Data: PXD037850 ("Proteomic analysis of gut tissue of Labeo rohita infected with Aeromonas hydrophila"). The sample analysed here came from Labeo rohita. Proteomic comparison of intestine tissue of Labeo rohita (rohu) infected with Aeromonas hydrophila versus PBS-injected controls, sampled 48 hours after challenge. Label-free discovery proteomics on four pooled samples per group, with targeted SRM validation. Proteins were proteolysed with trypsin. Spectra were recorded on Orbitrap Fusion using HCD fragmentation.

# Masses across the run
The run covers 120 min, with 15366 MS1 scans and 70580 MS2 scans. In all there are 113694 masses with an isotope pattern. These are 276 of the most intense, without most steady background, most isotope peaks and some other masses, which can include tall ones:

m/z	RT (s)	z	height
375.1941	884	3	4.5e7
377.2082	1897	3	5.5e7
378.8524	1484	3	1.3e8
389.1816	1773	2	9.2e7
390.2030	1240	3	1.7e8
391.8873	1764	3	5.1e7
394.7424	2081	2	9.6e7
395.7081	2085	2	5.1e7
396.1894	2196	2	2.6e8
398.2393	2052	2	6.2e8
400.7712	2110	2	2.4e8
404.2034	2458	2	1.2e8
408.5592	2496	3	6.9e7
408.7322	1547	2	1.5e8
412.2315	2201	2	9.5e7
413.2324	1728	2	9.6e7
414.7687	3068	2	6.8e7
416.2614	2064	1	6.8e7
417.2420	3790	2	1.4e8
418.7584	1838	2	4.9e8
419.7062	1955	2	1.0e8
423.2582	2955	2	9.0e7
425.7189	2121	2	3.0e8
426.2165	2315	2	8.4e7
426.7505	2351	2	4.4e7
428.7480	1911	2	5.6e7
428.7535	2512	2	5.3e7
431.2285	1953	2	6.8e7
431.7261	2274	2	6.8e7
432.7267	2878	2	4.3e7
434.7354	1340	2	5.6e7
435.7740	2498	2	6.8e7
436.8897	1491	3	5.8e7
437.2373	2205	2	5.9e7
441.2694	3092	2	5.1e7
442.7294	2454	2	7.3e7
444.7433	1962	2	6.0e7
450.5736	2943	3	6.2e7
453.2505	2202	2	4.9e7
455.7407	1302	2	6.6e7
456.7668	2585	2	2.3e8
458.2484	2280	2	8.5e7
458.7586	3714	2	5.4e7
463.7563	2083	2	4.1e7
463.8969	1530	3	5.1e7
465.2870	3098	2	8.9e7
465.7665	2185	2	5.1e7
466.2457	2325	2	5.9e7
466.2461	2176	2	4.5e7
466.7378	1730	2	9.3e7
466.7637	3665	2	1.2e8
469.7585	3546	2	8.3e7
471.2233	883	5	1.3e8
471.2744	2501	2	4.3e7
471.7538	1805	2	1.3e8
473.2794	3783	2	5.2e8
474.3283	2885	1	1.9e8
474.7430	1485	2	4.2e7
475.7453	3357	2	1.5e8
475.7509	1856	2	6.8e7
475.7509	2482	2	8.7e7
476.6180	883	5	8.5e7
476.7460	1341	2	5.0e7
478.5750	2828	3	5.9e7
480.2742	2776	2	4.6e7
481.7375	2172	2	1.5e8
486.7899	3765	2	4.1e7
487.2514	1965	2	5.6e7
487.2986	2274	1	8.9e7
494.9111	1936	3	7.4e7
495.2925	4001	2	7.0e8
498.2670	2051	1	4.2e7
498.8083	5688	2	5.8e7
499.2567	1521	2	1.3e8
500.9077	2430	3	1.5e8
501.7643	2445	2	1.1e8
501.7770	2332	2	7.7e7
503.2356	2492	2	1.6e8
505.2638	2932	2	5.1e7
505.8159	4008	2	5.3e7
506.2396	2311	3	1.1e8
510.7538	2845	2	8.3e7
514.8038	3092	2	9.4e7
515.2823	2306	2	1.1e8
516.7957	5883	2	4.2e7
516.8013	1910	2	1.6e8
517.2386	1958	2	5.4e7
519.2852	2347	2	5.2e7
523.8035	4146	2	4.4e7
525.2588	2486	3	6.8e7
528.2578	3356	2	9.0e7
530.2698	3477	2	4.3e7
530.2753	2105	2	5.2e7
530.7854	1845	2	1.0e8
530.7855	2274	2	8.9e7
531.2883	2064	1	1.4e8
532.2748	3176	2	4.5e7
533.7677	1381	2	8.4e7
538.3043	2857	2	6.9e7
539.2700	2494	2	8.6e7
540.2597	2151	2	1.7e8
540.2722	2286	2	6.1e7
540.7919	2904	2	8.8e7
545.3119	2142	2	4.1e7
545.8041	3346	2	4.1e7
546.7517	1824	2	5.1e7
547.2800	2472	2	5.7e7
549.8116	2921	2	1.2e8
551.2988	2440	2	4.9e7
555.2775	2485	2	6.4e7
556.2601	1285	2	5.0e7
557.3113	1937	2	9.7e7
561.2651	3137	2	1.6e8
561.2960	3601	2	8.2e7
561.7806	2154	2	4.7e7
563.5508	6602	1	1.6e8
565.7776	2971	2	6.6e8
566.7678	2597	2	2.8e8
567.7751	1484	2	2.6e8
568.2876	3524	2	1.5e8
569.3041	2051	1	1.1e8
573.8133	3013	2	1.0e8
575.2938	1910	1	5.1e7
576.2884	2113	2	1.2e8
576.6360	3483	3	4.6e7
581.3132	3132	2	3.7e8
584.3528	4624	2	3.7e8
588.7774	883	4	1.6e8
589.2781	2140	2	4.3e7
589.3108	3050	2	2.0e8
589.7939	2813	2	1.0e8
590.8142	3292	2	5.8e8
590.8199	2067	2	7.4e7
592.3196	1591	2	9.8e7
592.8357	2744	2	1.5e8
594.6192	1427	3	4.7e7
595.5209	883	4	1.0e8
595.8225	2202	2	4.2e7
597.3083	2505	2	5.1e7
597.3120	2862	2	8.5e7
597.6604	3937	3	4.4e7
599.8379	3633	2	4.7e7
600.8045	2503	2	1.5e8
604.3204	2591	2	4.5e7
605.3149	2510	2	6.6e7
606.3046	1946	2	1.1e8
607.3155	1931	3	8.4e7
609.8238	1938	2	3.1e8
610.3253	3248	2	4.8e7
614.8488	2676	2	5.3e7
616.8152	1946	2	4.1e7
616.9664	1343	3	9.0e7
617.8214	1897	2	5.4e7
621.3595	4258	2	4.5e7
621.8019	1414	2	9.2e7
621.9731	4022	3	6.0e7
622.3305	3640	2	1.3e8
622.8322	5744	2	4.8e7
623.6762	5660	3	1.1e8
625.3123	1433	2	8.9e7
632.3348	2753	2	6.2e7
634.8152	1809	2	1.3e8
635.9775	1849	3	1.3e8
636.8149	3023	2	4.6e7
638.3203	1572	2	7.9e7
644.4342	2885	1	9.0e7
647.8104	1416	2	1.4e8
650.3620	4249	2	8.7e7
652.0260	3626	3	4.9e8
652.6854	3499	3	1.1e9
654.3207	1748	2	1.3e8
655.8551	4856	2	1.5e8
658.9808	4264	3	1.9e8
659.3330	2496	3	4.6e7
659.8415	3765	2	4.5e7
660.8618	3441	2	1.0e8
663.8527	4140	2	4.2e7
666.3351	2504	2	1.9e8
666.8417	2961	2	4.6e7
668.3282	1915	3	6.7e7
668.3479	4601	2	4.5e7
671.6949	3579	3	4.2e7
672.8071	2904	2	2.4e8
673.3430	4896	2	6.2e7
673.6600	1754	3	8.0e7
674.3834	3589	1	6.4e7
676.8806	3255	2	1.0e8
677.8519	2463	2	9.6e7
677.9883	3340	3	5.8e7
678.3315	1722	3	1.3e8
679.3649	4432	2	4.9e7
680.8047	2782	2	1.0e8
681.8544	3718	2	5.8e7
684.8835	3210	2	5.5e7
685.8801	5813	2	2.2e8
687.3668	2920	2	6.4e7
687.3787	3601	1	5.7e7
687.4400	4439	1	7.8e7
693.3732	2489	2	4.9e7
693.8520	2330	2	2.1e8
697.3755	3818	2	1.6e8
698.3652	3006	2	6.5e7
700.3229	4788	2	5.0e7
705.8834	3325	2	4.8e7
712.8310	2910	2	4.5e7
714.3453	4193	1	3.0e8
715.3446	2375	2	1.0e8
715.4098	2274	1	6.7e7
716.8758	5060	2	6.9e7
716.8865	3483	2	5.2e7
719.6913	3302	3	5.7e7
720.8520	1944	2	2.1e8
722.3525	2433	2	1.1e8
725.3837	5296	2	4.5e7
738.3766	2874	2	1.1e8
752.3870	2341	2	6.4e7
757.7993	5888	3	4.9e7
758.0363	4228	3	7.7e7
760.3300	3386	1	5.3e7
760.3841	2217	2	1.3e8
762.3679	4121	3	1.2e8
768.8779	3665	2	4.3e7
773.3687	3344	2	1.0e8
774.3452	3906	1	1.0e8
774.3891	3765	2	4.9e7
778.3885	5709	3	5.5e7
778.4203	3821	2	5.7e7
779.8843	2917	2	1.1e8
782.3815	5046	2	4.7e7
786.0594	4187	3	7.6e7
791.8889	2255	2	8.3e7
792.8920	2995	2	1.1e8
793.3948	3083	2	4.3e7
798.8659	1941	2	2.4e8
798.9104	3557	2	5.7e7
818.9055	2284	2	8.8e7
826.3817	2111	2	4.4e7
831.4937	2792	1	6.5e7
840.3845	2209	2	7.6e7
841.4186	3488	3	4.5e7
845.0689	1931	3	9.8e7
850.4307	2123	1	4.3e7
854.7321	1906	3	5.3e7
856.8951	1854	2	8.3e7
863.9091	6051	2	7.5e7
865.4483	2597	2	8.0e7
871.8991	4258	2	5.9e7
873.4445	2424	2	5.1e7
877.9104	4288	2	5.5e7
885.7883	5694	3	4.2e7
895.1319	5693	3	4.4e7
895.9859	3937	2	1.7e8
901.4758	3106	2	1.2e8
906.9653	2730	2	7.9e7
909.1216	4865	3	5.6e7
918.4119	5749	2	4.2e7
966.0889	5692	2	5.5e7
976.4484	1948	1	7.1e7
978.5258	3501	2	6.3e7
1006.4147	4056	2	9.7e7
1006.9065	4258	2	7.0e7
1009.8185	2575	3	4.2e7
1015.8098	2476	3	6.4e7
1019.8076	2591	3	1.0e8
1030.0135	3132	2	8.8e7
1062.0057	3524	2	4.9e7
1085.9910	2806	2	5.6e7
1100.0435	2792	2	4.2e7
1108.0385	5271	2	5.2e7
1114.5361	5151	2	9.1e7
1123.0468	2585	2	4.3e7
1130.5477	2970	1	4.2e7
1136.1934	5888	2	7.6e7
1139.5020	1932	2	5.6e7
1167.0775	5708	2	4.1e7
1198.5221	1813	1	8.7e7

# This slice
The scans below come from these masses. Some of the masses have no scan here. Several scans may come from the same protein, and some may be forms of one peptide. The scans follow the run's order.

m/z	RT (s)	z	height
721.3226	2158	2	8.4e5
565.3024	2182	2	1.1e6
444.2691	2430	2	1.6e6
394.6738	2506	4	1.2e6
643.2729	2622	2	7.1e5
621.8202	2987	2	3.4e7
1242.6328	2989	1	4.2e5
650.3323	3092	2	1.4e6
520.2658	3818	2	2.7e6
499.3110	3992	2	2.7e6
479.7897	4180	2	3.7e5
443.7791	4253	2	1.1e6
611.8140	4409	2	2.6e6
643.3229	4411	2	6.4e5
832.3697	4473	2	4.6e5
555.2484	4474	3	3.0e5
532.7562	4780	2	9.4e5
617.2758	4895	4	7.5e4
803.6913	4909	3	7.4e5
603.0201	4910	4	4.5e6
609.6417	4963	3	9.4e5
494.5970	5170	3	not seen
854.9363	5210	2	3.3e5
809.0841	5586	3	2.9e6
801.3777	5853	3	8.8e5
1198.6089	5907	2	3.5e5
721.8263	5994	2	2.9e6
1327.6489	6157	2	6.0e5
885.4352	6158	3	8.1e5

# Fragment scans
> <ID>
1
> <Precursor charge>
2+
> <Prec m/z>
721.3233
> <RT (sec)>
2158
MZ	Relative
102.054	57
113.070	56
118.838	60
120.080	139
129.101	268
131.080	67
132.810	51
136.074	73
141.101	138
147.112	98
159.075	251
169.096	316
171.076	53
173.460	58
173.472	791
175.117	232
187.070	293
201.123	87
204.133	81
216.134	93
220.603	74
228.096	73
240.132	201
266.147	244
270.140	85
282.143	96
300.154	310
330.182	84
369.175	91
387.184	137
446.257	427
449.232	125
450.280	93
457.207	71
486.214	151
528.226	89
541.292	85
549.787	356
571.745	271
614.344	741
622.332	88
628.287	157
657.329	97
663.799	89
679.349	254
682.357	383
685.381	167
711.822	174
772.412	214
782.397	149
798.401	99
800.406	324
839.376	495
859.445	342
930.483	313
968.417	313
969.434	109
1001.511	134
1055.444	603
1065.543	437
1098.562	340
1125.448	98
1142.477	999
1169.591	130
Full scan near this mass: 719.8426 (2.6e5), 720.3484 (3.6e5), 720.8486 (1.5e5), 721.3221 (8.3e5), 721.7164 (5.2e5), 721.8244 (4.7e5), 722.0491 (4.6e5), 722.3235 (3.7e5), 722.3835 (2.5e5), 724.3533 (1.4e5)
Assigned peaks: {"immonium E": 102.05, "immonium F": 120.08, "a2": 159.08, "y1": 175.12, "b2": 187.07, "b3-H2O": 282.14, "b3": 300.15, "b4-H2O": 369.18, "b4": 387.18, "y3": 450.28, "y9^2+": 528.23, "y10^2+": 571.75, "y5": 622.33, "y11^2+": 628.29, "y12^2+": 663.80, "y6": 679.35, "y7": 839.38, "y8": 968.42, "y9": 1055.44, "y10-NH3": 1125.45, "y10": 1142.48}
Call: DAISSEC(cam)GGDFKR (confidence 70%) or DALSSEC(cam)GGDFKR (confidence 30%)
Leucine and isoleucine cannot be told apart here.
Source protein: Annexin (ROHU_003274, A0A498NVQ5)
Likely also present: VSKPTASEPPAPAASSAPAPTTK, 3+, precursor 721.72. Ions: y1 147.11, y4 446.26, y6 614.34, y7 685.38, y8 772.41, b8 800.41, y9 859.45, y10 930.48, y11 1001.51, b11 1065.54, y12 1098.56

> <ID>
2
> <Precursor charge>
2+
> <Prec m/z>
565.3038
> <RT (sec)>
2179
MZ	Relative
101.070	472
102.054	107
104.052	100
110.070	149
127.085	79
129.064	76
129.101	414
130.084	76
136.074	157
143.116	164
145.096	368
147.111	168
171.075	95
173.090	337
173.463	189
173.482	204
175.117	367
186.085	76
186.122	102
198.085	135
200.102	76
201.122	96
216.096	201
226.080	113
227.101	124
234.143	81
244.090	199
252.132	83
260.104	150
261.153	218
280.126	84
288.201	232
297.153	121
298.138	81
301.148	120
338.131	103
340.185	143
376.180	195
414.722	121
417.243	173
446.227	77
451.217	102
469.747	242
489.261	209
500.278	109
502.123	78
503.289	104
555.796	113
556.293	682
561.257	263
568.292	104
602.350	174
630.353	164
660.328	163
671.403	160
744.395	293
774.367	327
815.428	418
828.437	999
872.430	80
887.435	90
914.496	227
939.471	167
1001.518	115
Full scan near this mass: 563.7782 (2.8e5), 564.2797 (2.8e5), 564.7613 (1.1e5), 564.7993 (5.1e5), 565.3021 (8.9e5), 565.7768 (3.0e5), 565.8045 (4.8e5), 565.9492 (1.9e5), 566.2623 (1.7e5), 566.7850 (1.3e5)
Assigned peaks: {"a1": 101.07, "immonium E": 102.05, "y1": 175.12, "b2-H2O": 198.09, "b2": 216.10, "y2": 288.20, "b3-H2O": 297.15, "b3-NH3": 298.14, "y3": 417.24, "p-H2O^2+": 556.29, "y5": 630.35, "y6": 744.40, "y7": 815.43, "y8": 914.50}
Call: QSVANNVEIR (confidence 99%)
Source protein: Cyclin-dependent kinase 4 inhibitor D (ROHU_016178, A0A498NL71)

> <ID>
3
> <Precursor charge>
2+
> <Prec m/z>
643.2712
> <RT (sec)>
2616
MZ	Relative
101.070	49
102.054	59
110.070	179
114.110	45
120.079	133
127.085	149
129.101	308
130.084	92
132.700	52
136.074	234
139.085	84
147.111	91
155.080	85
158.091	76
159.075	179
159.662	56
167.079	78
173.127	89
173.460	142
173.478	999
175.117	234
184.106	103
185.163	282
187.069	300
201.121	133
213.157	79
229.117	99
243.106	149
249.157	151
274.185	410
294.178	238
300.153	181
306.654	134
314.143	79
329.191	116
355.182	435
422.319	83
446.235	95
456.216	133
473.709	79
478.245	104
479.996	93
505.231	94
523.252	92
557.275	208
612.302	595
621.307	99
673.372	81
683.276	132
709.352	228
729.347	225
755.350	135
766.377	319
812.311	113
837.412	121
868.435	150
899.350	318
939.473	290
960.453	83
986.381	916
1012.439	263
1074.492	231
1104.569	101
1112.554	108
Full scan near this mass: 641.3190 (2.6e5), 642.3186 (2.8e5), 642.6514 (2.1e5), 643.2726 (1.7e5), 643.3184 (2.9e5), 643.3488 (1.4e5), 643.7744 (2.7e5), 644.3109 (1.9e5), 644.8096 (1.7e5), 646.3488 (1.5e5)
Assigned peaks: {"immonium E": 102.05, "immonium F": 120.08, "y1-H2O": 129.10, "y1-NH3": 130.08, "y1": 147.11, "a2": 159.08, "b2": 187.07, "y2": 294.18, "b3": 300.15, "y5-H2O": 505.23, "y5": 523.25, "y6": 683.28, "y7": 812.31, "y8": 899.35, "y9": 986.38}
Call: DAISSEC(cam)GGDFK (confidence 70%) or DALSSEC(cam)GGDFK (confidence 30%)
Leucine and isoleucine cannot be told apart here.
Source protein: Annexin (ROHU_003274, A0A498NVQ5)

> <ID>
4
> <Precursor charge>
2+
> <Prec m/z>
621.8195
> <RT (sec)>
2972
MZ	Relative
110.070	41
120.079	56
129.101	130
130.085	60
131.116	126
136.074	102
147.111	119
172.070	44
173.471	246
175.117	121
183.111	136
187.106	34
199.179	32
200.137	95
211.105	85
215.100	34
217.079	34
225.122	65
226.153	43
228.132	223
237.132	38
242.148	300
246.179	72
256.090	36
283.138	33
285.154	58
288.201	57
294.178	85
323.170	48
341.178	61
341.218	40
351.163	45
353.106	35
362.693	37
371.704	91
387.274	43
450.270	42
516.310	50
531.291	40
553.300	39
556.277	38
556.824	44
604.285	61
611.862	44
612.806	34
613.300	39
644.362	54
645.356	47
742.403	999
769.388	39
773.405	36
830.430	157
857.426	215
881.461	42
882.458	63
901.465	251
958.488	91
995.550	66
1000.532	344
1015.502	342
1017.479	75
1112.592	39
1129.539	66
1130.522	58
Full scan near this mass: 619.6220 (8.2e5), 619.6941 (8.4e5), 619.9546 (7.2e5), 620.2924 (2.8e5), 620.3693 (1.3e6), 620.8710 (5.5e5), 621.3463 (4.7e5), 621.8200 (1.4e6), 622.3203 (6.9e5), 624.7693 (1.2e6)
Assigned peaks: {"int. NG": 172.07, "y1": 175.12, "a2": 200.14, "b2-NH3": 211.11, "int. TD": 217.08, "b2": 228.13, "b3": 285.15, "y2": 288.20, "y6^2+": 371.70, "y3": 387.27, "y4": 516.31, "y10-H2O^2+": 556.28, "p-H2O^2+": 612.81, "p-NH3^2+": 613.30, "y5": 645.36, "y6": 742.40, "y7": 857.43, "y8": 958.49, "y9": 1015.50, "y10": 1129.54}
Call: LNGTDPEEVIR (confidence 99%)
Source protein: Myosin regulatory light polypeptide 9 (ROHU_015016, A0A498NQV2)
Likely also present: LQVAGEITTGPR, 2+, precursor 621.35. Ions: b2 242.15, b3 341.22, y7 773.41, y8 830.43, y9 901.47, y10 1000.53

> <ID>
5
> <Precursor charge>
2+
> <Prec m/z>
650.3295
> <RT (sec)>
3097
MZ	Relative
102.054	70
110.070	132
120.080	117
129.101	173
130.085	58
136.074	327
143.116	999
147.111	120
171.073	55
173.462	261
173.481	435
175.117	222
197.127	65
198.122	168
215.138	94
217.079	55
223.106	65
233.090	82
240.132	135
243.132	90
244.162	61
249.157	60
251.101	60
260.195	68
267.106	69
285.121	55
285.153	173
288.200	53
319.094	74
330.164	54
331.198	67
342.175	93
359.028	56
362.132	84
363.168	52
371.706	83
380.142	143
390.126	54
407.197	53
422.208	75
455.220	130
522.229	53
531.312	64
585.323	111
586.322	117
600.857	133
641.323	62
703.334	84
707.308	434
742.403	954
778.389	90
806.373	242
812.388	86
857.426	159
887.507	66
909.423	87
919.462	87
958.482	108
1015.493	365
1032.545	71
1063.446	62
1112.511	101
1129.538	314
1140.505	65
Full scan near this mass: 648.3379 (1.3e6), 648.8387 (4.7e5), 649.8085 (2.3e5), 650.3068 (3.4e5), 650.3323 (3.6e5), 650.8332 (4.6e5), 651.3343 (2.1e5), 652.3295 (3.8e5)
Against scan 4, this peptide measures about 57.02 Da heavier. Recurring here: that scan's y1, y2, y6, y6^2+, y7, y8, y9 and y10. Shifted by that mass: scan 4's b2 to 285.15, b3 to 342.18.
Assigned peaks: {"immonium E": 102.05, "a1": 143.12, "y1": 175.12, "b2": 285.15, "y2": 288.20, "b3": 342.18, "y6^2+": 371.71, "p-H2O^2+": 641.32, "y6": 742.40, "y7": 857.43, "y8": 958.48, "y9": 1015.49, "y10-NH3": 1112.51, "y10": 1129.54}
Call: (cam)-LNGTDPEEVIR (confidence 85%)
Source protein: Myosin regulatory light polypeptide 9 (ROHU_015016, A0A498NQV2)

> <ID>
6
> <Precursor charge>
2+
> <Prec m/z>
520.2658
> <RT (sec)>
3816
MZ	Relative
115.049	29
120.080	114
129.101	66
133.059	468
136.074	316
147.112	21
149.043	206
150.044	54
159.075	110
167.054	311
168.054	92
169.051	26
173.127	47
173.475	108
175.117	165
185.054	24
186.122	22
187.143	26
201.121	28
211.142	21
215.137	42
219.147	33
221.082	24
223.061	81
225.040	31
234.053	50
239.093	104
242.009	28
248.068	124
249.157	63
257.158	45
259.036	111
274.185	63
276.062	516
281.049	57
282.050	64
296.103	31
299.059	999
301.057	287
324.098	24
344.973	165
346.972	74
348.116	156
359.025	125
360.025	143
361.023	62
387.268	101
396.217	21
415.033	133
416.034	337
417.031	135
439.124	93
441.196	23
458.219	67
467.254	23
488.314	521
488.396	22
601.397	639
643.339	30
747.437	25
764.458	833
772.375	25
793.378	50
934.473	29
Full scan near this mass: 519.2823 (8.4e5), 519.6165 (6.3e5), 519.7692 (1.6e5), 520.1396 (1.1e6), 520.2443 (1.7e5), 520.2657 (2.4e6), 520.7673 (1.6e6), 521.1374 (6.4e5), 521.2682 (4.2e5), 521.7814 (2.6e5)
Assigned peaks: {"immonium Y": 136.07, "y1": 175.12, "a2": 248.07, "y2-NH3": 257.16, "y2": 274.19, "b2": 276.06, "y3": 387.27, "b3": 439.12, "y4": 488.31, "y5": 601.40, "y6-NH3": 747.44, "y6": 764.46}
Call: DC(cam)YITLVR (confidence 99%)
Source protein: Annexin (ROHU_003274, A0A498NVQ5)

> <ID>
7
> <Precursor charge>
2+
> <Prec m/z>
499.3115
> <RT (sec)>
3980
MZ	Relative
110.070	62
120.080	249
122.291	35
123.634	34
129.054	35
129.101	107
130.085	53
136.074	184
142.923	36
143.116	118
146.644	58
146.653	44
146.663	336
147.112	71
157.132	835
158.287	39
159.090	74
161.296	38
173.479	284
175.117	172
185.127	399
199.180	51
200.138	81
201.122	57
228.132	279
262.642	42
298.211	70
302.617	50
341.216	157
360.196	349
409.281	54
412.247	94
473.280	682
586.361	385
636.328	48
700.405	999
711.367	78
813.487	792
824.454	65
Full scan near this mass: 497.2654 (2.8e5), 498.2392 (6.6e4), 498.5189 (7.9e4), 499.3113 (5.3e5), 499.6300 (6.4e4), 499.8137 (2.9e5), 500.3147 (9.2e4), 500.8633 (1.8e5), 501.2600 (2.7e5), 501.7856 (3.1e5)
Assigned peaks: {"a2": 157.13, "y1": 175.12, "b2": 185.13, "int. IN-CO": 200.14, "int. IN": 228.13, "b3": 298.21, "int. IIN": 341.22, "y3": 360.20, "y4": 473.28, "y5": 586.36, "y6": 700.41, "y7": 813.49}
Call: AIINILANR (confidence 99%)
Source protein: Annexin (ROHU_003274, A0A498NVQ5)

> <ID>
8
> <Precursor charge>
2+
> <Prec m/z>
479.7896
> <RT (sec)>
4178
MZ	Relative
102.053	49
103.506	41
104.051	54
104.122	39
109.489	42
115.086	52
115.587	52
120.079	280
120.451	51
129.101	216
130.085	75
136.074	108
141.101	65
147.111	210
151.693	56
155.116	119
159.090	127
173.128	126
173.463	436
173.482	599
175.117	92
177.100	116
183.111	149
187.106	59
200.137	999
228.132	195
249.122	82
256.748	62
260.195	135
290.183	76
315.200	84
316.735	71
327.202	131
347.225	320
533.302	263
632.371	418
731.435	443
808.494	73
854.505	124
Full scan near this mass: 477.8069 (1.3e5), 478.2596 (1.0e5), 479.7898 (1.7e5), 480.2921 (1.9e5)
Assigned peaks: {"y1-H2O": 129.10, "y1-NH3": 130.09, "y1": 147.11, "immonium W": 159.09, "a2": 200.14, "b2": 228.13, "y2": 260.20, "b3": 327.20, "y3": 347.23, "y4": 533.30, "y5": 632.37, "y6": 731.44}
Call: NLVVWSIK (confidence 99%)
Source protein: Cyclin-dependent kinase 4 inhibitor D (ROHU_016178, A0A498NL71)

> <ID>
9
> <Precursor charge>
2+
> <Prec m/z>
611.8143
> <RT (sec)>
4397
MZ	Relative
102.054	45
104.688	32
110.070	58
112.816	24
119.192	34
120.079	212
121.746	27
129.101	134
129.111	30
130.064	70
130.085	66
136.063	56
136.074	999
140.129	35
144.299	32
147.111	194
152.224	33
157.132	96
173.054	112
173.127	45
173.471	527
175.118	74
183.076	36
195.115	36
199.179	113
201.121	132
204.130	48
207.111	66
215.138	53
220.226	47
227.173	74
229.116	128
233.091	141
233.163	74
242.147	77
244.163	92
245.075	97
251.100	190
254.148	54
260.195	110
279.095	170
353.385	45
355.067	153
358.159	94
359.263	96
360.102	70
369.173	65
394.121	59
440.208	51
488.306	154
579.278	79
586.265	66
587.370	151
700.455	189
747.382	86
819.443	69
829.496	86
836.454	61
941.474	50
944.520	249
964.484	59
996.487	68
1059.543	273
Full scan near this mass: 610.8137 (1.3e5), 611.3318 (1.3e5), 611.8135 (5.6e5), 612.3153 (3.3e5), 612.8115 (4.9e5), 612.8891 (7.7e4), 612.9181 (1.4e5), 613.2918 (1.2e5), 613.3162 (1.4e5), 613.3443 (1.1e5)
Assigned peaks: {"immonium E": 102.05, "y1-H2O": 129.10, "y1-NH3": 130.09, "immonium Y": 136.07, "y1": 147.11, "int. VE-CO": 201.12, "int. VE": 229.12, "int. DE": 245.08, "a2": 251.10, "y2": 260.20, "b2": 279.10, "int. DEL": 358.16, "y3": 359.26, "int. DDE": 360.10, "b3": 394.12, "y4": 488.31, "y5": 587.37, "y6": 700.46, "y7": 829.50, "y8": 944.52, "y9": 1059.54}
Call: YDDELVEVLK (confidence 99%)
Source protein: Annexin (ROHU_003274, A0A498NVQ5)

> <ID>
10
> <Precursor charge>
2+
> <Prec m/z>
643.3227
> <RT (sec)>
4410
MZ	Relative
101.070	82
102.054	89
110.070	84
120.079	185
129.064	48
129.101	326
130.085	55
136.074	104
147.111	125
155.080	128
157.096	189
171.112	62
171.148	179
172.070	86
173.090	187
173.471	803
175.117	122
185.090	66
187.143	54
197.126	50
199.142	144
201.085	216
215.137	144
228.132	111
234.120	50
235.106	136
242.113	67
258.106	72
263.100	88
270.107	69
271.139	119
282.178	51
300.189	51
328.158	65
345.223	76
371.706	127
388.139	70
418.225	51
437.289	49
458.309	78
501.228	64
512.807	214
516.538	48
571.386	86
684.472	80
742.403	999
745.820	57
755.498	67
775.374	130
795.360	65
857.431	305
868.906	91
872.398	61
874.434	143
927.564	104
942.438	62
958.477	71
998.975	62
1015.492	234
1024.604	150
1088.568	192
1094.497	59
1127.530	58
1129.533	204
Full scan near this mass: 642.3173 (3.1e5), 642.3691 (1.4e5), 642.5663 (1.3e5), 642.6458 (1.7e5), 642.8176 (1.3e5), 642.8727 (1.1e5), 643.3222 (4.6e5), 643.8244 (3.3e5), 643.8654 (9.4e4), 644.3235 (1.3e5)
Relative to scan 5, the neutral mass is about 14.01 Da lighter. Recurring here: scan 5's y1, y6, y6^2+, y7, y8, y9 and y10. Shifted by that mass: scan 5's b2 to 271.14, b3 to 328.16.
Assigned peaks: {"immonium E": 102.05, "a1": 129.10, "b1": 157.10, "y1": 175.12, "b2": 271.14, "b3": 328.16, "y6^2+": 371.71, "int. NGTD": 388.14, "y6": 742.40, "y7": 857.43, "y8": 958.48, "y9": 1015.49, "b10-NH3": 1094.50, "y10": 1129.53}
Call: (carb)-LNGTDPEEVIR (confidence 85%)
Source protein: Myosin regulatory light polypeptide 9 (ROHU_015016, A0A498NQV2)

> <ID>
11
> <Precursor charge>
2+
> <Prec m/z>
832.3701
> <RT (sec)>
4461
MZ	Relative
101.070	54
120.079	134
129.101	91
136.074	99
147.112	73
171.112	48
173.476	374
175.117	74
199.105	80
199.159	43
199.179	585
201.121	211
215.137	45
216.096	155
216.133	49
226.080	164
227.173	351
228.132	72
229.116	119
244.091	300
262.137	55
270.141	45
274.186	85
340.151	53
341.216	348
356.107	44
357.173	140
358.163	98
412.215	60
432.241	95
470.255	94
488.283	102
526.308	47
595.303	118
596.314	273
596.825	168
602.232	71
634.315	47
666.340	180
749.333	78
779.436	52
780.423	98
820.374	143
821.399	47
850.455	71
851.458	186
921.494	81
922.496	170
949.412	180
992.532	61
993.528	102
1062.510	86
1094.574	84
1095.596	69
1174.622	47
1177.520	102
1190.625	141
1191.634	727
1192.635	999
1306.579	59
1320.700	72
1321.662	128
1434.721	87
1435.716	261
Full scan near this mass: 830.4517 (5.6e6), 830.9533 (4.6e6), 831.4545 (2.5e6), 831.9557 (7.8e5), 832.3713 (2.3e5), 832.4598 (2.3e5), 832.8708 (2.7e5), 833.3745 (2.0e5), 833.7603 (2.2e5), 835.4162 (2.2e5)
Assigned peaks: {"y1": 175.12, "a2": 201.12, "b2": 229.12, "y2": 274.19, "b3-H2O": 340.15, "b3": 358.16, "b5": 602.23, "y6": 634.32, "y7": 749.33, "y8": 820.37, "y9": 949.41, "y10": 1062.51, "y11": 1177.52, "y12": 1306.58}
Call: DLEEDIEADTSGDVR (confidence 90%)
Source protein: Annexin (ROHU_003274, A0A498NVQ5)

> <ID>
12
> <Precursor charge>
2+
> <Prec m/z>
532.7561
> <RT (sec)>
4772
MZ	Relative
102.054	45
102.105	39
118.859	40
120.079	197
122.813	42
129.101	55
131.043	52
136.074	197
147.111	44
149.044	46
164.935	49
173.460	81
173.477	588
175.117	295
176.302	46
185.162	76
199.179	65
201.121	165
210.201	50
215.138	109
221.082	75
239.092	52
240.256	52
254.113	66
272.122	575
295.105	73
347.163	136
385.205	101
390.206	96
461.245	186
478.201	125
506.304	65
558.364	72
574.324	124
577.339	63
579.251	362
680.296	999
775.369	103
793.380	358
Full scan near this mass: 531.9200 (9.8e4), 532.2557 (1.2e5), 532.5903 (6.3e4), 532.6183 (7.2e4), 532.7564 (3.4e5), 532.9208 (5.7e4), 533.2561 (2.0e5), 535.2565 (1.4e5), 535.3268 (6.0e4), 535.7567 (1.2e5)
Assigned peaks: {"a1": 131.04, "y1": 175.12, "int. LT": 215.14, "b2-H2O": 254.11, "b2": 272.12, "y3": 347.16, "b3": 385.21, "y4": 478.20, "y5": 579.25, "y6": 680.30, "y7": 793.38}
Call: (carb)-DLLTTMGDR (confidence 80%)
Source protein: Myosin regulatory light polypeptide 9 (ROHU_015016, A0A498NQV2), if the peptide is right

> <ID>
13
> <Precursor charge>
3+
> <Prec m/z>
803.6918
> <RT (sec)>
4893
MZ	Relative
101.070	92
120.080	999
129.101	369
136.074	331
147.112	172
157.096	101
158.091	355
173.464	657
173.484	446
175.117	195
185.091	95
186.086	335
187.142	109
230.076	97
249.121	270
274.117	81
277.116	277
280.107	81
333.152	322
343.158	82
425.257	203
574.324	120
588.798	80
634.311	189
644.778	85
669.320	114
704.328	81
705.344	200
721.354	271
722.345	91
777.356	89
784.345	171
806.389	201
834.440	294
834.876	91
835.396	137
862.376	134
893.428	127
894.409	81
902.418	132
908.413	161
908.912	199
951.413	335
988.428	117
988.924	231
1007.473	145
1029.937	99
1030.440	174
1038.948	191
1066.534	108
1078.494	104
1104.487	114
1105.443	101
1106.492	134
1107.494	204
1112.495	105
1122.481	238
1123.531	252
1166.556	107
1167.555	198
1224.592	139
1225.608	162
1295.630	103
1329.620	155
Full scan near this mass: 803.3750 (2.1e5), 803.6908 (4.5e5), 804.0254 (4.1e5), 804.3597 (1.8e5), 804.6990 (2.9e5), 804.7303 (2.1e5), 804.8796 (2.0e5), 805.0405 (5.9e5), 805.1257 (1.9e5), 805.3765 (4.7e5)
Assigned peaks: {"immonium F": 120.08, "a2": 158.09, "y1": 175.12, "b2": 186.09, "b3": 333.15, "y3": 425.26, "y5": 669.32, "y12-NH3^2+": 704.33, "y13^2+": 777.36, "y6": 806.39, "y14^2+": 834.88, "y15^2+": 908.41, "y15^2+ 13C": 908.91, "y16^2+": 988.43, "y16^2+ 13C": 988.92, "y17-H2O^2+": 1029.94, "y17-NH3^2+": 1030.44, "y17^2+": 1038.95, "y8": 1066.53, "y18^2+": 1112.50, "y9": 1123.53, "y10": 1224.59, "y11": 1295.63}
Call: NAFTC(cam)FDEEATGFIHEDHLR (confidence 99%)
Source protein: Myosin regulatory light polypeptide 9 (ROHU_015016, A0A498NQV2)

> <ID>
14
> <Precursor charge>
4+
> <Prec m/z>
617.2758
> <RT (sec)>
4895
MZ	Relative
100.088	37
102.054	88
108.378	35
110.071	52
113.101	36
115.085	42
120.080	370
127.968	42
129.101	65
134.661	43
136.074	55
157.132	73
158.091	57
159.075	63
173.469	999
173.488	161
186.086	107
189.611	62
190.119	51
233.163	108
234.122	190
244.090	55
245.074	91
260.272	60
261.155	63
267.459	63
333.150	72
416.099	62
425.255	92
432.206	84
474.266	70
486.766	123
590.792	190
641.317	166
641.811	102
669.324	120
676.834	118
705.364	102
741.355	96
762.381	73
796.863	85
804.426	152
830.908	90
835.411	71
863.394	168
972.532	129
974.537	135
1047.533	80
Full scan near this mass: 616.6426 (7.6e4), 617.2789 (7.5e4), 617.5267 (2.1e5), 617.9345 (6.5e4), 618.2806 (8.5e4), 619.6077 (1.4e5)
Relative to scan 13, this peptide measures about 57.02 Da heavier. Recurring here: scan 13's b2, b3, y3 and y5. Moved by the same mass, divided by the ion's charge: that scan's y14^2+ to 863.39.
Assigned peaks: {"immonium E": 102.05, "immonium H": 110.07, "immonium F": 120.08, "a2": 158.09, "b2": 186.09, "b3": 333.15, "y3": 425.26, "y6^2+": 432.21, "y9^2+": 590.79, "y10^2+": 641.32, "y5": 669.32, "y11^2+": 676.83, "y12^2+": 741.36, "y13-H2O^2+": 796.86, "y14^2+": 863.39}
Call: NAFTC(cam)FDEEATGFIH(cam)EDHLR (confidence 75%)
Source protein: Myosin regulatory light polypeptide 9 (ROHU_015016, A0A498NQV2), if the peptide is right

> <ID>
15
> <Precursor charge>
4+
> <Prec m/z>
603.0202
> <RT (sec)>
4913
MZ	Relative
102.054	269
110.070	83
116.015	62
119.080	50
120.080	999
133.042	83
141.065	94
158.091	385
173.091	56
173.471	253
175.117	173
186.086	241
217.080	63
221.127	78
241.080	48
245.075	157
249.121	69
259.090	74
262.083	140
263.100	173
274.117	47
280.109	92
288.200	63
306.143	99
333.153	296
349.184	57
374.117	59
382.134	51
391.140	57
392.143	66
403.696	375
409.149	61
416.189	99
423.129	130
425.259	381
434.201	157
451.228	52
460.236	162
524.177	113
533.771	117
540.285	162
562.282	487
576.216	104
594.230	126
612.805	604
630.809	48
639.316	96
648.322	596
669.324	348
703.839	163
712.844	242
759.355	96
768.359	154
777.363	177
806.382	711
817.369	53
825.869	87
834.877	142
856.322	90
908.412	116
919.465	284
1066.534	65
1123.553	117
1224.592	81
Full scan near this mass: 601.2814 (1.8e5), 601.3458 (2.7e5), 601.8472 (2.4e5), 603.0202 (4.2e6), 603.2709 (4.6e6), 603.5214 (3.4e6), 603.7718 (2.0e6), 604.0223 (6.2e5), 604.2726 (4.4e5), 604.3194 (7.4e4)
Same neutral mass as scan 13, at another charge and at about the same time. Recurring here: that scan's y5, y6, y8, y9, y10, y13^2+, y14^2+ and y15^2+.
Assigned peaks: {"immonium E": 102.05, "immonium H": 110.07, "immonium F": 120.08, "immonium C(cam)": 133.04, "a2": 158.09, "int. AT": 173.09, "y1": 175.12, "b2": 186.09, "int. DE-CO": 217.08, "int. FT-CO": 221.13, "int. EE-H2O": 241.08, "int. DE": 245.08, "int. FT": 249.12, "int. EE": 259.09, "int. TC(cam)": 262.08, "int. FD": 263.10, "y2": 288.20, "int. TGF": 306.14, "b3": 333.15, "int. DEE": 374.12, "int. HED": 382.13, "int. FTC(cam)-H2O": 391.14, "int. FDE": 392.14, "y6^2+": 403.70, "int. FTC(cam)": 409.15, "b4-H2O": 416.19, "int. C(cam)FD": 423.13, "y3": 425.26, "b4": 434.20, "y7-H2O^2+": 451.23, "y7^2+": 460.24, "int. TC(cam)FD": 524.18, "y8^2+": 533.77, "y4": 540.29, "y9^2+": 562.28, "b5-H2O": 576.22, "b5": 594.23, "y10^2+": 612.81, "y11-H2O^2+": 639.32, "y11^2+": 648.32, "y5": 669.32, "y12-H2O^2+": 703.84, "y12^2+": 712.84, "y13-H2O^2+": 768.36, "y13^2+": 777.36, "y6": 806.38, "y14-H2O^2+": 825.87, "y14^2+": 834.88, "b7": 856.32, "y15^2+": 908.41, "y7": 919.47, "y8": 1066.53, "y9": 1123.55, "y10": 1224.59}
Call: NAFTC(cam)FDEEATGFIHEDHLR (confidence 99%)
Source protein: Myosin regulatory light polypeptide 9 (ROHU_015016, A0A498NQV2)

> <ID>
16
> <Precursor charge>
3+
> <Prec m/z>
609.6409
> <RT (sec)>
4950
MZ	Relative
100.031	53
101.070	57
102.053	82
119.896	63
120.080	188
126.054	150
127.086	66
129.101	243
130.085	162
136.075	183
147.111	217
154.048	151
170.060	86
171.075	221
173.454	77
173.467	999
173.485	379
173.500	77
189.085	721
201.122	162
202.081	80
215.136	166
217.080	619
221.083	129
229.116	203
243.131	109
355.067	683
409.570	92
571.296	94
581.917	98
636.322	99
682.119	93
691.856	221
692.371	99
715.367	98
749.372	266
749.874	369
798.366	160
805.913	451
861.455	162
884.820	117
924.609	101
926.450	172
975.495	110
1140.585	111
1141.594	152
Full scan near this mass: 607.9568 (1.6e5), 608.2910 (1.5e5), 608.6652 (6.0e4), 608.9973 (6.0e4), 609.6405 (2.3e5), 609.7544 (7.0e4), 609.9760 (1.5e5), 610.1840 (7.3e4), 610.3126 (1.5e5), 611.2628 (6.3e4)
Assigned peaks: {"immonium E": 102.05, "y1-H2O": 129.10, "y1-NH3": 130.09, "immonium Y": 136.08, "y1": 147.11, "a2": 189.09, "b2": 217.08, "y11^2+": 691.86, "y12^2+": 749.37, "y12^2+ 13C": 749.87, "y6": 798.37, "y13^2+": 805.91, "y7": 926.45, "y9": 1140.59, "y9 13C": 1141.59}
Call: SEIDLETIKDMYLEK (confidence 99%)
Source protein: Annexin (ROHU_003274, A0A498NVQ5)

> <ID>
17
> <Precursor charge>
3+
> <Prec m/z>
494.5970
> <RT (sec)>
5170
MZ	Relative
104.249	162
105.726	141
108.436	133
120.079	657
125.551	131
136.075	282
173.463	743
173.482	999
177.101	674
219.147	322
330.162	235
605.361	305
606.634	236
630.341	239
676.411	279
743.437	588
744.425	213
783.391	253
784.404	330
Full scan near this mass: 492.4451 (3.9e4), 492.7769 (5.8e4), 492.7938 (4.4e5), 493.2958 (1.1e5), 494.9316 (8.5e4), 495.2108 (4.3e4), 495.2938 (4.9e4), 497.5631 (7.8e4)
Assigned peaks: no ion series assigned
Call: no peptide assigned

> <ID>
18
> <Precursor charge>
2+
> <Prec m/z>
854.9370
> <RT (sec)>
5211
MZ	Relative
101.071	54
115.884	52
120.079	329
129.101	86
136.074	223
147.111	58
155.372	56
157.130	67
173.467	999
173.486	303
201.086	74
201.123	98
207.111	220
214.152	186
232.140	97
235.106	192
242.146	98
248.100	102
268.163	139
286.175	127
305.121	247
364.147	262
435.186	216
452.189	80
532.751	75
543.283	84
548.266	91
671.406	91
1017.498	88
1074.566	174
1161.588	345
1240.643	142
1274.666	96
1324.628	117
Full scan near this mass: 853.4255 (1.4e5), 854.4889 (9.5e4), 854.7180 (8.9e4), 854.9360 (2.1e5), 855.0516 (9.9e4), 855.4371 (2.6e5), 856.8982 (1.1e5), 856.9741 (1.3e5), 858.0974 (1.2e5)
Assigned peaks: {"y1-H2O": 129.10, "immonium Y": 136.07, "y1": 147.11, "a2": 207.11, "b2": 235.11, "b3": 364.15, "b4": 435.19, "b5": 548.27, "y10": 1074.57, "y11": 1161.59, "y12": 1274.67}
Call: AYEAISGTEILDAIDK (confidence 90%)
Source protein: Annexin (ROHU_003274, A0A498NVQ5)

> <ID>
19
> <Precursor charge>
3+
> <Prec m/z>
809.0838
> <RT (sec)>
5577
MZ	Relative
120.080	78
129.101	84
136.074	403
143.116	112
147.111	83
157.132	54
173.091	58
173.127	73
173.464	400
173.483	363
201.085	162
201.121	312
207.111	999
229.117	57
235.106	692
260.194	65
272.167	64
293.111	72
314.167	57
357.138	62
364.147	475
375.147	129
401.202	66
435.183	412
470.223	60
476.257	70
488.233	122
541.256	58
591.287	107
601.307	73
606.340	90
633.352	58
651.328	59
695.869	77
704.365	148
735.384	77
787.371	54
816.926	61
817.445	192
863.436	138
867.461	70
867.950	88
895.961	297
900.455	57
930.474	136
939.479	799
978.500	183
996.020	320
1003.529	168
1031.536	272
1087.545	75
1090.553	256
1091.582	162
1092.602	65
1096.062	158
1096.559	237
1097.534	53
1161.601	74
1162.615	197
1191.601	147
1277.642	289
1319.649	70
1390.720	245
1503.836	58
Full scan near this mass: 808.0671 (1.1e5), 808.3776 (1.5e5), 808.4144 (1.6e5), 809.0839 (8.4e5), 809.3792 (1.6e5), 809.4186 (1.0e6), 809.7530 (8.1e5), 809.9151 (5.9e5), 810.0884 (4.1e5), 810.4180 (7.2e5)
Relative to scan 18, this peptide measures about 716.37 Da heavier. Recurring here: scan 18's b2, b3, b4 and y1.
Assigned peaks: {"y1-H2O": 129.10, "immonium Y": 136.07, "y1": 147.11, "int. EA-CO": 173.09, "int. EA": 201.09, "y4-NH3^2+": 201.12, "a2": 207.11, "int. LD": 229.12, "b2": 235.11, "y2": 260.19, "int. YE": 293.11, "int. EAI": 314.17, "b3": 364.15, "int. SGTE": 375.15, "int. EAIS": 401.20, "b4": 435.18, "y6": 606.34, "y13^2+": 695.87, "y7": 735.38, "y15^2+": 816.93, "y16^2+": 867.46, "y17^2+": 895.96, "y18-H2O^2+": 930.47, "y18^2+": 939.48, "y9": 978.50, "y19^2+": 996.02, "y20^2+": 1031.54, "y21-NH3^2+": 1087.55, "y10": 1091.58, "y21^2+": 1096.06, "y21^2+ 13C": 1096.56, "y11": 1162.62, "y12": 1277.64, "y13": 1390.72}
Call: AYEAISGTEILDAIDKETSGTLK (confidence 99%)
Source protein: Annexin (ROHU_003274, A0A498NVQ5)
Likely also present: GIEQTSWLLDGFPR, 2+, precursor 809.92. Ions: y2 272.17, y4 476.26, y6 704.37, y7 817.45, y8 1003.53, y9 1090.55, y10 1191.60

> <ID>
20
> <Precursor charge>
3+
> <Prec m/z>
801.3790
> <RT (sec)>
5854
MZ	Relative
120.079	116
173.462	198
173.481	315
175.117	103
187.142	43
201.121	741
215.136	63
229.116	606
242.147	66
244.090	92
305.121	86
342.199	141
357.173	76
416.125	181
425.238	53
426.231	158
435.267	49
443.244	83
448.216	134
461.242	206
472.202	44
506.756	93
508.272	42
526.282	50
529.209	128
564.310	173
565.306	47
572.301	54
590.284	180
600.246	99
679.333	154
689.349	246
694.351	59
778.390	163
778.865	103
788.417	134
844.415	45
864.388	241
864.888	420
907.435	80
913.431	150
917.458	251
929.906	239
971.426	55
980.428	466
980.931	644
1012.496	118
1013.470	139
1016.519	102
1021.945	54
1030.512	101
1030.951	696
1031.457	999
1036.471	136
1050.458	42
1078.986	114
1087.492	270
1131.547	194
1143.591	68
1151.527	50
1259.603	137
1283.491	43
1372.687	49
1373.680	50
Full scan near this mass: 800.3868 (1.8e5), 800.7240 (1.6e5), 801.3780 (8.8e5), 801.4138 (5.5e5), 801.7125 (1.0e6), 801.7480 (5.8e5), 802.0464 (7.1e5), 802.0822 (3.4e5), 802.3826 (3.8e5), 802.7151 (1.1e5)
Assigned peaks: {"immonium F": 120.08, "y1": 175.12, "int. LT-CO": 187.14, "a2": 201.12, "int. LT": 215.14, "b2": 229.12, "b3": 342.20, "b4-H2O": 425.24, "y3": 435.27, "b4": 443.24, "b5-H2O": 526.28, "y4": 564.31, "y5": 679.33, "y14^2+": 864.39, "y14^2+ 13C": 864.89, "y7": 907.44, "y15^2+": 929.91, "y16-H2O^2+": 971.43, "y16^2+": 980.43, "y16^2+ 13C": 980.93, "y17-H2O^2+": 1021.95, "y17^2+": 1030.95, "y17^2+ 13C": 1031.46, "y18-NH3^2+": 1078.99, "y18^2+": 1087.49}
Call: DLLTTMGDRFTDEEVDELFR (confidence 99%)
Source protein: Myosin regulatory light polypeptide 9 (ROHU_015016, A0A498NQV2)

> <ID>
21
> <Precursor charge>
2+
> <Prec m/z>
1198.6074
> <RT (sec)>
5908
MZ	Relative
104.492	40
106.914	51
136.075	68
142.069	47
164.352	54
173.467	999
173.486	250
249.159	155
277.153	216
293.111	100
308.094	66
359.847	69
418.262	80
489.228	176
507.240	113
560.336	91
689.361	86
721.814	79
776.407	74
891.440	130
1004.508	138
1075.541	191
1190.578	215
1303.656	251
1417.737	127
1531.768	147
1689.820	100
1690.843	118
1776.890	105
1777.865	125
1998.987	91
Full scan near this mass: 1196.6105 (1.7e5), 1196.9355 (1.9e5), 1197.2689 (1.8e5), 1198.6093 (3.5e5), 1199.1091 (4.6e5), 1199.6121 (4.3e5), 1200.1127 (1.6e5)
Assigned peaks: {"immonium Y": 136.08, "a2": 249.16, "b2": 277.15, "int. YE": 293.11, "y4": 418.26, "b4-H2O": 489.23, "b4": 507.24, "y6": 560.34, "y8": 776.41, "y9": 891.44, "y10": 1004.51, "y11": 1075.54, "y12": 1190.58, "y13": 1303.66, "y15": 1531.77, "b16-H2O": 1689.82, "y18": 1776.89}
Call: IYETLSGTDILDAIDSEAAGTLK (confidence 99%)
Source protein: a variant or close relative of Annexin (ROHU_003274, A0A498NVQ5)

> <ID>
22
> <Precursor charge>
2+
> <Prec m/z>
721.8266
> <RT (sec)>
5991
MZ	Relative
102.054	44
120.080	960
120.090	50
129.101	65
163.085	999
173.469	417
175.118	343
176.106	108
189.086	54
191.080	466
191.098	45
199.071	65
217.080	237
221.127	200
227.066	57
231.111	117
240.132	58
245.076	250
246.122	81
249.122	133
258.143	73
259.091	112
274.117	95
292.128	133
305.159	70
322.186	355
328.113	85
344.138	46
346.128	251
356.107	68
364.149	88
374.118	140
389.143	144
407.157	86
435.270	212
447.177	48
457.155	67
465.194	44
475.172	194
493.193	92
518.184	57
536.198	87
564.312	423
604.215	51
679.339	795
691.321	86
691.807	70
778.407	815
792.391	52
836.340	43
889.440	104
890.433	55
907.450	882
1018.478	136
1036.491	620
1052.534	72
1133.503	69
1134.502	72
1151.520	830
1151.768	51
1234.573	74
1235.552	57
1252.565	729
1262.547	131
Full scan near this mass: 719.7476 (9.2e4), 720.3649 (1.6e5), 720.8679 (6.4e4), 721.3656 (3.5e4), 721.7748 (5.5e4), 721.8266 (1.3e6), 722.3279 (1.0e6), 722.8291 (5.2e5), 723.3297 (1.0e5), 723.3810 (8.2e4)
Compared with scan 20, this peptide measures about 959.48 Da lighter. Recurring here: that scan's y1, y3, y4, y5 and y7.
Assigned peaks: {"immonium E": 102.05, "immonium F": 120.08, "a1": 163.09, "y1": 175.12, "int. TD-CO": 189.09, "b1": 191.08, "int. TD-H2O": 199.07, "int. TD": 217.08, "int. DE-H2O": 227.07, "int. DE": 245.08, "int. EE": 259.09, "b2-H2O": 274.12, "b2": 292.13, "y2-NH3": 305.16, "y2": 322.19, "int. DEE-H2O": 356.11, "int. DEE": 374.12, "b3-H2O": 389.14, "b3": 407.16, "y3": 435.27, "b4-H2O": 518.18, "b4": 536.20, "y4": 564.31, "y5": 679.34, "y6": 778.41, "y7-H2O": 889.44, "y7": 907.45, "y8-H2O": 1018.48, "y8": 1036.49, "y9-H2O": 1133.50, "y9-NH3": 1134.50, "y9": 1151.52, "y10": 1252.57}
Call: (carb)-FTDEEVDELFR (confidence 85%)
Source protein: Myosin regulatory light polypeptide 9 (ROHU_015016, A0A498NQV2)

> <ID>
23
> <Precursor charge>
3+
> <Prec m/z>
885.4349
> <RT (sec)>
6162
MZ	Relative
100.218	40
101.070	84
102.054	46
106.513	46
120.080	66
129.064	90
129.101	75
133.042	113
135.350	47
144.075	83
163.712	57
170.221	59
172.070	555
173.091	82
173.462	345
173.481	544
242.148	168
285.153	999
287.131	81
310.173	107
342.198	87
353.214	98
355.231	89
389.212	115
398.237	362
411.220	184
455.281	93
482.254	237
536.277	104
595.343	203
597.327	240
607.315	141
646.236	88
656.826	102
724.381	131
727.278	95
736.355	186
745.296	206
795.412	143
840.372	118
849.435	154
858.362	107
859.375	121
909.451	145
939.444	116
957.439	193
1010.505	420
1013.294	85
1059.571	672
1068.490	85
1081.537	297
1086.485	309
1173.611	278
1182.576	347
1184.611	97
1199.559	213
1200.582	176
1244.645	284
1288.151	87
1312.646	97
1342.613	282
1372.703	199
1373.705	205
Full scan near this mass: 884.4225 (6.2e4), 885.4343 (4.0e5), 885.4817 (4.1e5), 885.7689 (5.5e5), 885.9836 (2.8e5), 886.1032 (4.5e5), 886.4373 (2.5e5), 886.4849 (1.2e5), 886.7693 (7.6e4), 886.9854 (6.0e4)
Assigned peaks: {"a2": 101.07, "immonium E": 102.05, "b2": 129.06, "y1-H2O": 129.10, "immonium C(cam)": 133.04, "b4": 287.13, "y2": 310.17, "int. LVE": 342.20, "y7-H2O^2+": 389.21, "y3": 411.22, "int. LVEI": 455.28, "y4": 482.25, "y5": 595.34, "b7": 646.24, "y6": 724.38, "b8-H2O": 727.28, "b8": 745.30, "y7": 795.41, "b9-H2O": 840.37, "y15^2+": 849.44, "b9": 858.36, "y8": 909.45, "b10-H2O": 939.44, "b10": 957.44, "y9": 1010.51, "b11-H2O": 1068.49, "y10": 1081.54, "b11": 1086.49, "y11": 1182.58, "b12": 1199.56, "b13": 1312.65, "y12": 1342.61}
Call: GAGTDEDVLVEILC(cam)TATNAEIATYK (confidence 99%)
Source protein: Annexin (ROHU_003274, A0A498NVQ5)

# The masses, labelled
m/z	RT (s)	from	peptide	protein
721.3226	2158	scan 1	DAISSEC(cam)GGDFKR (I or L uncertain)	Annexin (A0A498NVQ5)
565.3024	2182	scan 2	QSVANNVEIR	Cyclin-dependent kinase 4 inhibitor D (A0A498NL71)
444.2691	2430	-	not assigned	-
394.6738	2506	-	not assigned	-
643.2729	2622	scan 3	DAISSEC(cam)GGDFK (I or L uncertain)	Annexin (A0A498NVQ5)
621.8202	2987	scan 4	LNGTDPEEVIR	Myosin regulatory light polypeptide 9 (A0A498NQV2)
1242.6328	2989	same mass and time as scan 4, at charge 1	LNGTDPEEVIR	Myosin regulatory light polypeptide 9 (A0A498NQV2)
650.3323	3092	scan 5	(cam)-LNGTDPEEVIR	Myosin regulatory light polypeptide 9 (A0A498NQV2)
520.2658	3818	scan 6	DC(cam)YITLVR	Annexin (A0A498NVQ5)
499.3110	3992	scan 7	AIINILANR	Annexin (A0A498NVQ5)
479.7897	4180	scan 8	NLVVWSIK	Cyclin-dependent kinase 4 inhibitor D (A0A498NL71)
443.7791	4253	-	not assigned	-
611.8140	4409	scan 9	YDDELVEVLK	Annexin (A0A498NVQ5)
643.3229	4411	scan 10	(carb)-LNGTDPEEVIR	Myosin regulatory light polypeptide 9 (A0A498NQV2)
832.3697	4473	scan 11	DLEEDIEADTSGDVR	Annexin (A0A498NVQ5)
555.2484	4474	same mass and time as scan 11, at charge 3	DLEEDIEADTSGDVR	Annexin (A0A498NVQ5)
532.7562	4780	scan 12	(carb)-DLLTTMGDR (uncertain)	Myosin regulatory light polypeptide 9 (A0A498NQV2), if the peptide is right
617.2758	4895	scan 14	NAFTC(cam)FDEEATGFIH(cam)EDHLR (uncertain)	Myosin regulatory light polypeptide 9 (A0A498NQV2), if the peptide is right
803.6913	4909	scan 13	NAFTC(cam)FDEEATGFIHEDHLR	Myosin regulatory light polypeptide 9 (A0A498NQV2)
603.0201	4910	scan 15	NAFTC(cam)FDEEATGFIHEDHLR	Myosin regulatory light polypeptide 9 (A0A498NQV2)
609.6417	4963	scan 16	SEIDLETIKDMYLEK	Annexin (A0A498NVQ5)
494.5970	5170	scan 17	not assigned	-
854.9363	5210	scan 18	AYEAISGTEILDAIDK	Annexin (A0A498NVQ5)
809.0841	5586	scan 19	AYEAISGTEILDAIDKETSGTLK	Annexin (A0A498NVQ5)
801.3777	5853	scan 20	DLLTTMGDRFTDEEVDELFR	Myosin regulatory light polypeptide 9 (A0A498NQV2)
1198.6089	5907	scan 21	IYETLSGTDILDAIDSEAAGTLK	a variant or close relative of Annexin (A0A498NVQ5)
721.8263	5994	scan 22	(carb)-FTDEEVDELFR	Myosin regulatory light polypeptide 9 (A0A498NQV2)
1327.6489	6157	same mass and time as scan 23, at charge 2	GAGTDEDVLVEILC(cam)TATNAEIATYK	Annexin (A0A498NVQ5)
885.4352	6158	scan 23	GAGTDEDVLVEILC(cam)TATNAEIATYK	Annexin (A0A498NVQ5)

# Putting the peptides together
- Scans 1, 3, 6, 7, 9, 11, 16, 18, 19, 21 and 23: 11 peptides of Annexin (ROHU_003274, A0A498NVQ5) or of its close relatives.
- Scans 2 and 8: 2 peptides of Cyclin-dependent kinase 4 inhibitor D (ROHU_016178, A0A498NL71). These scans cover residues 241-250 and 276-283 of its 536 residues.
- Scans 4, 5, 10, 13, 15, 20 and 22: 4 peptides of Myosin regulatory light polypeptide 9 (ROHU_015016, A0A498NQV2). These scans cover residues 118-168 of its 197 residues. Scans 12 and 14 may belong here too.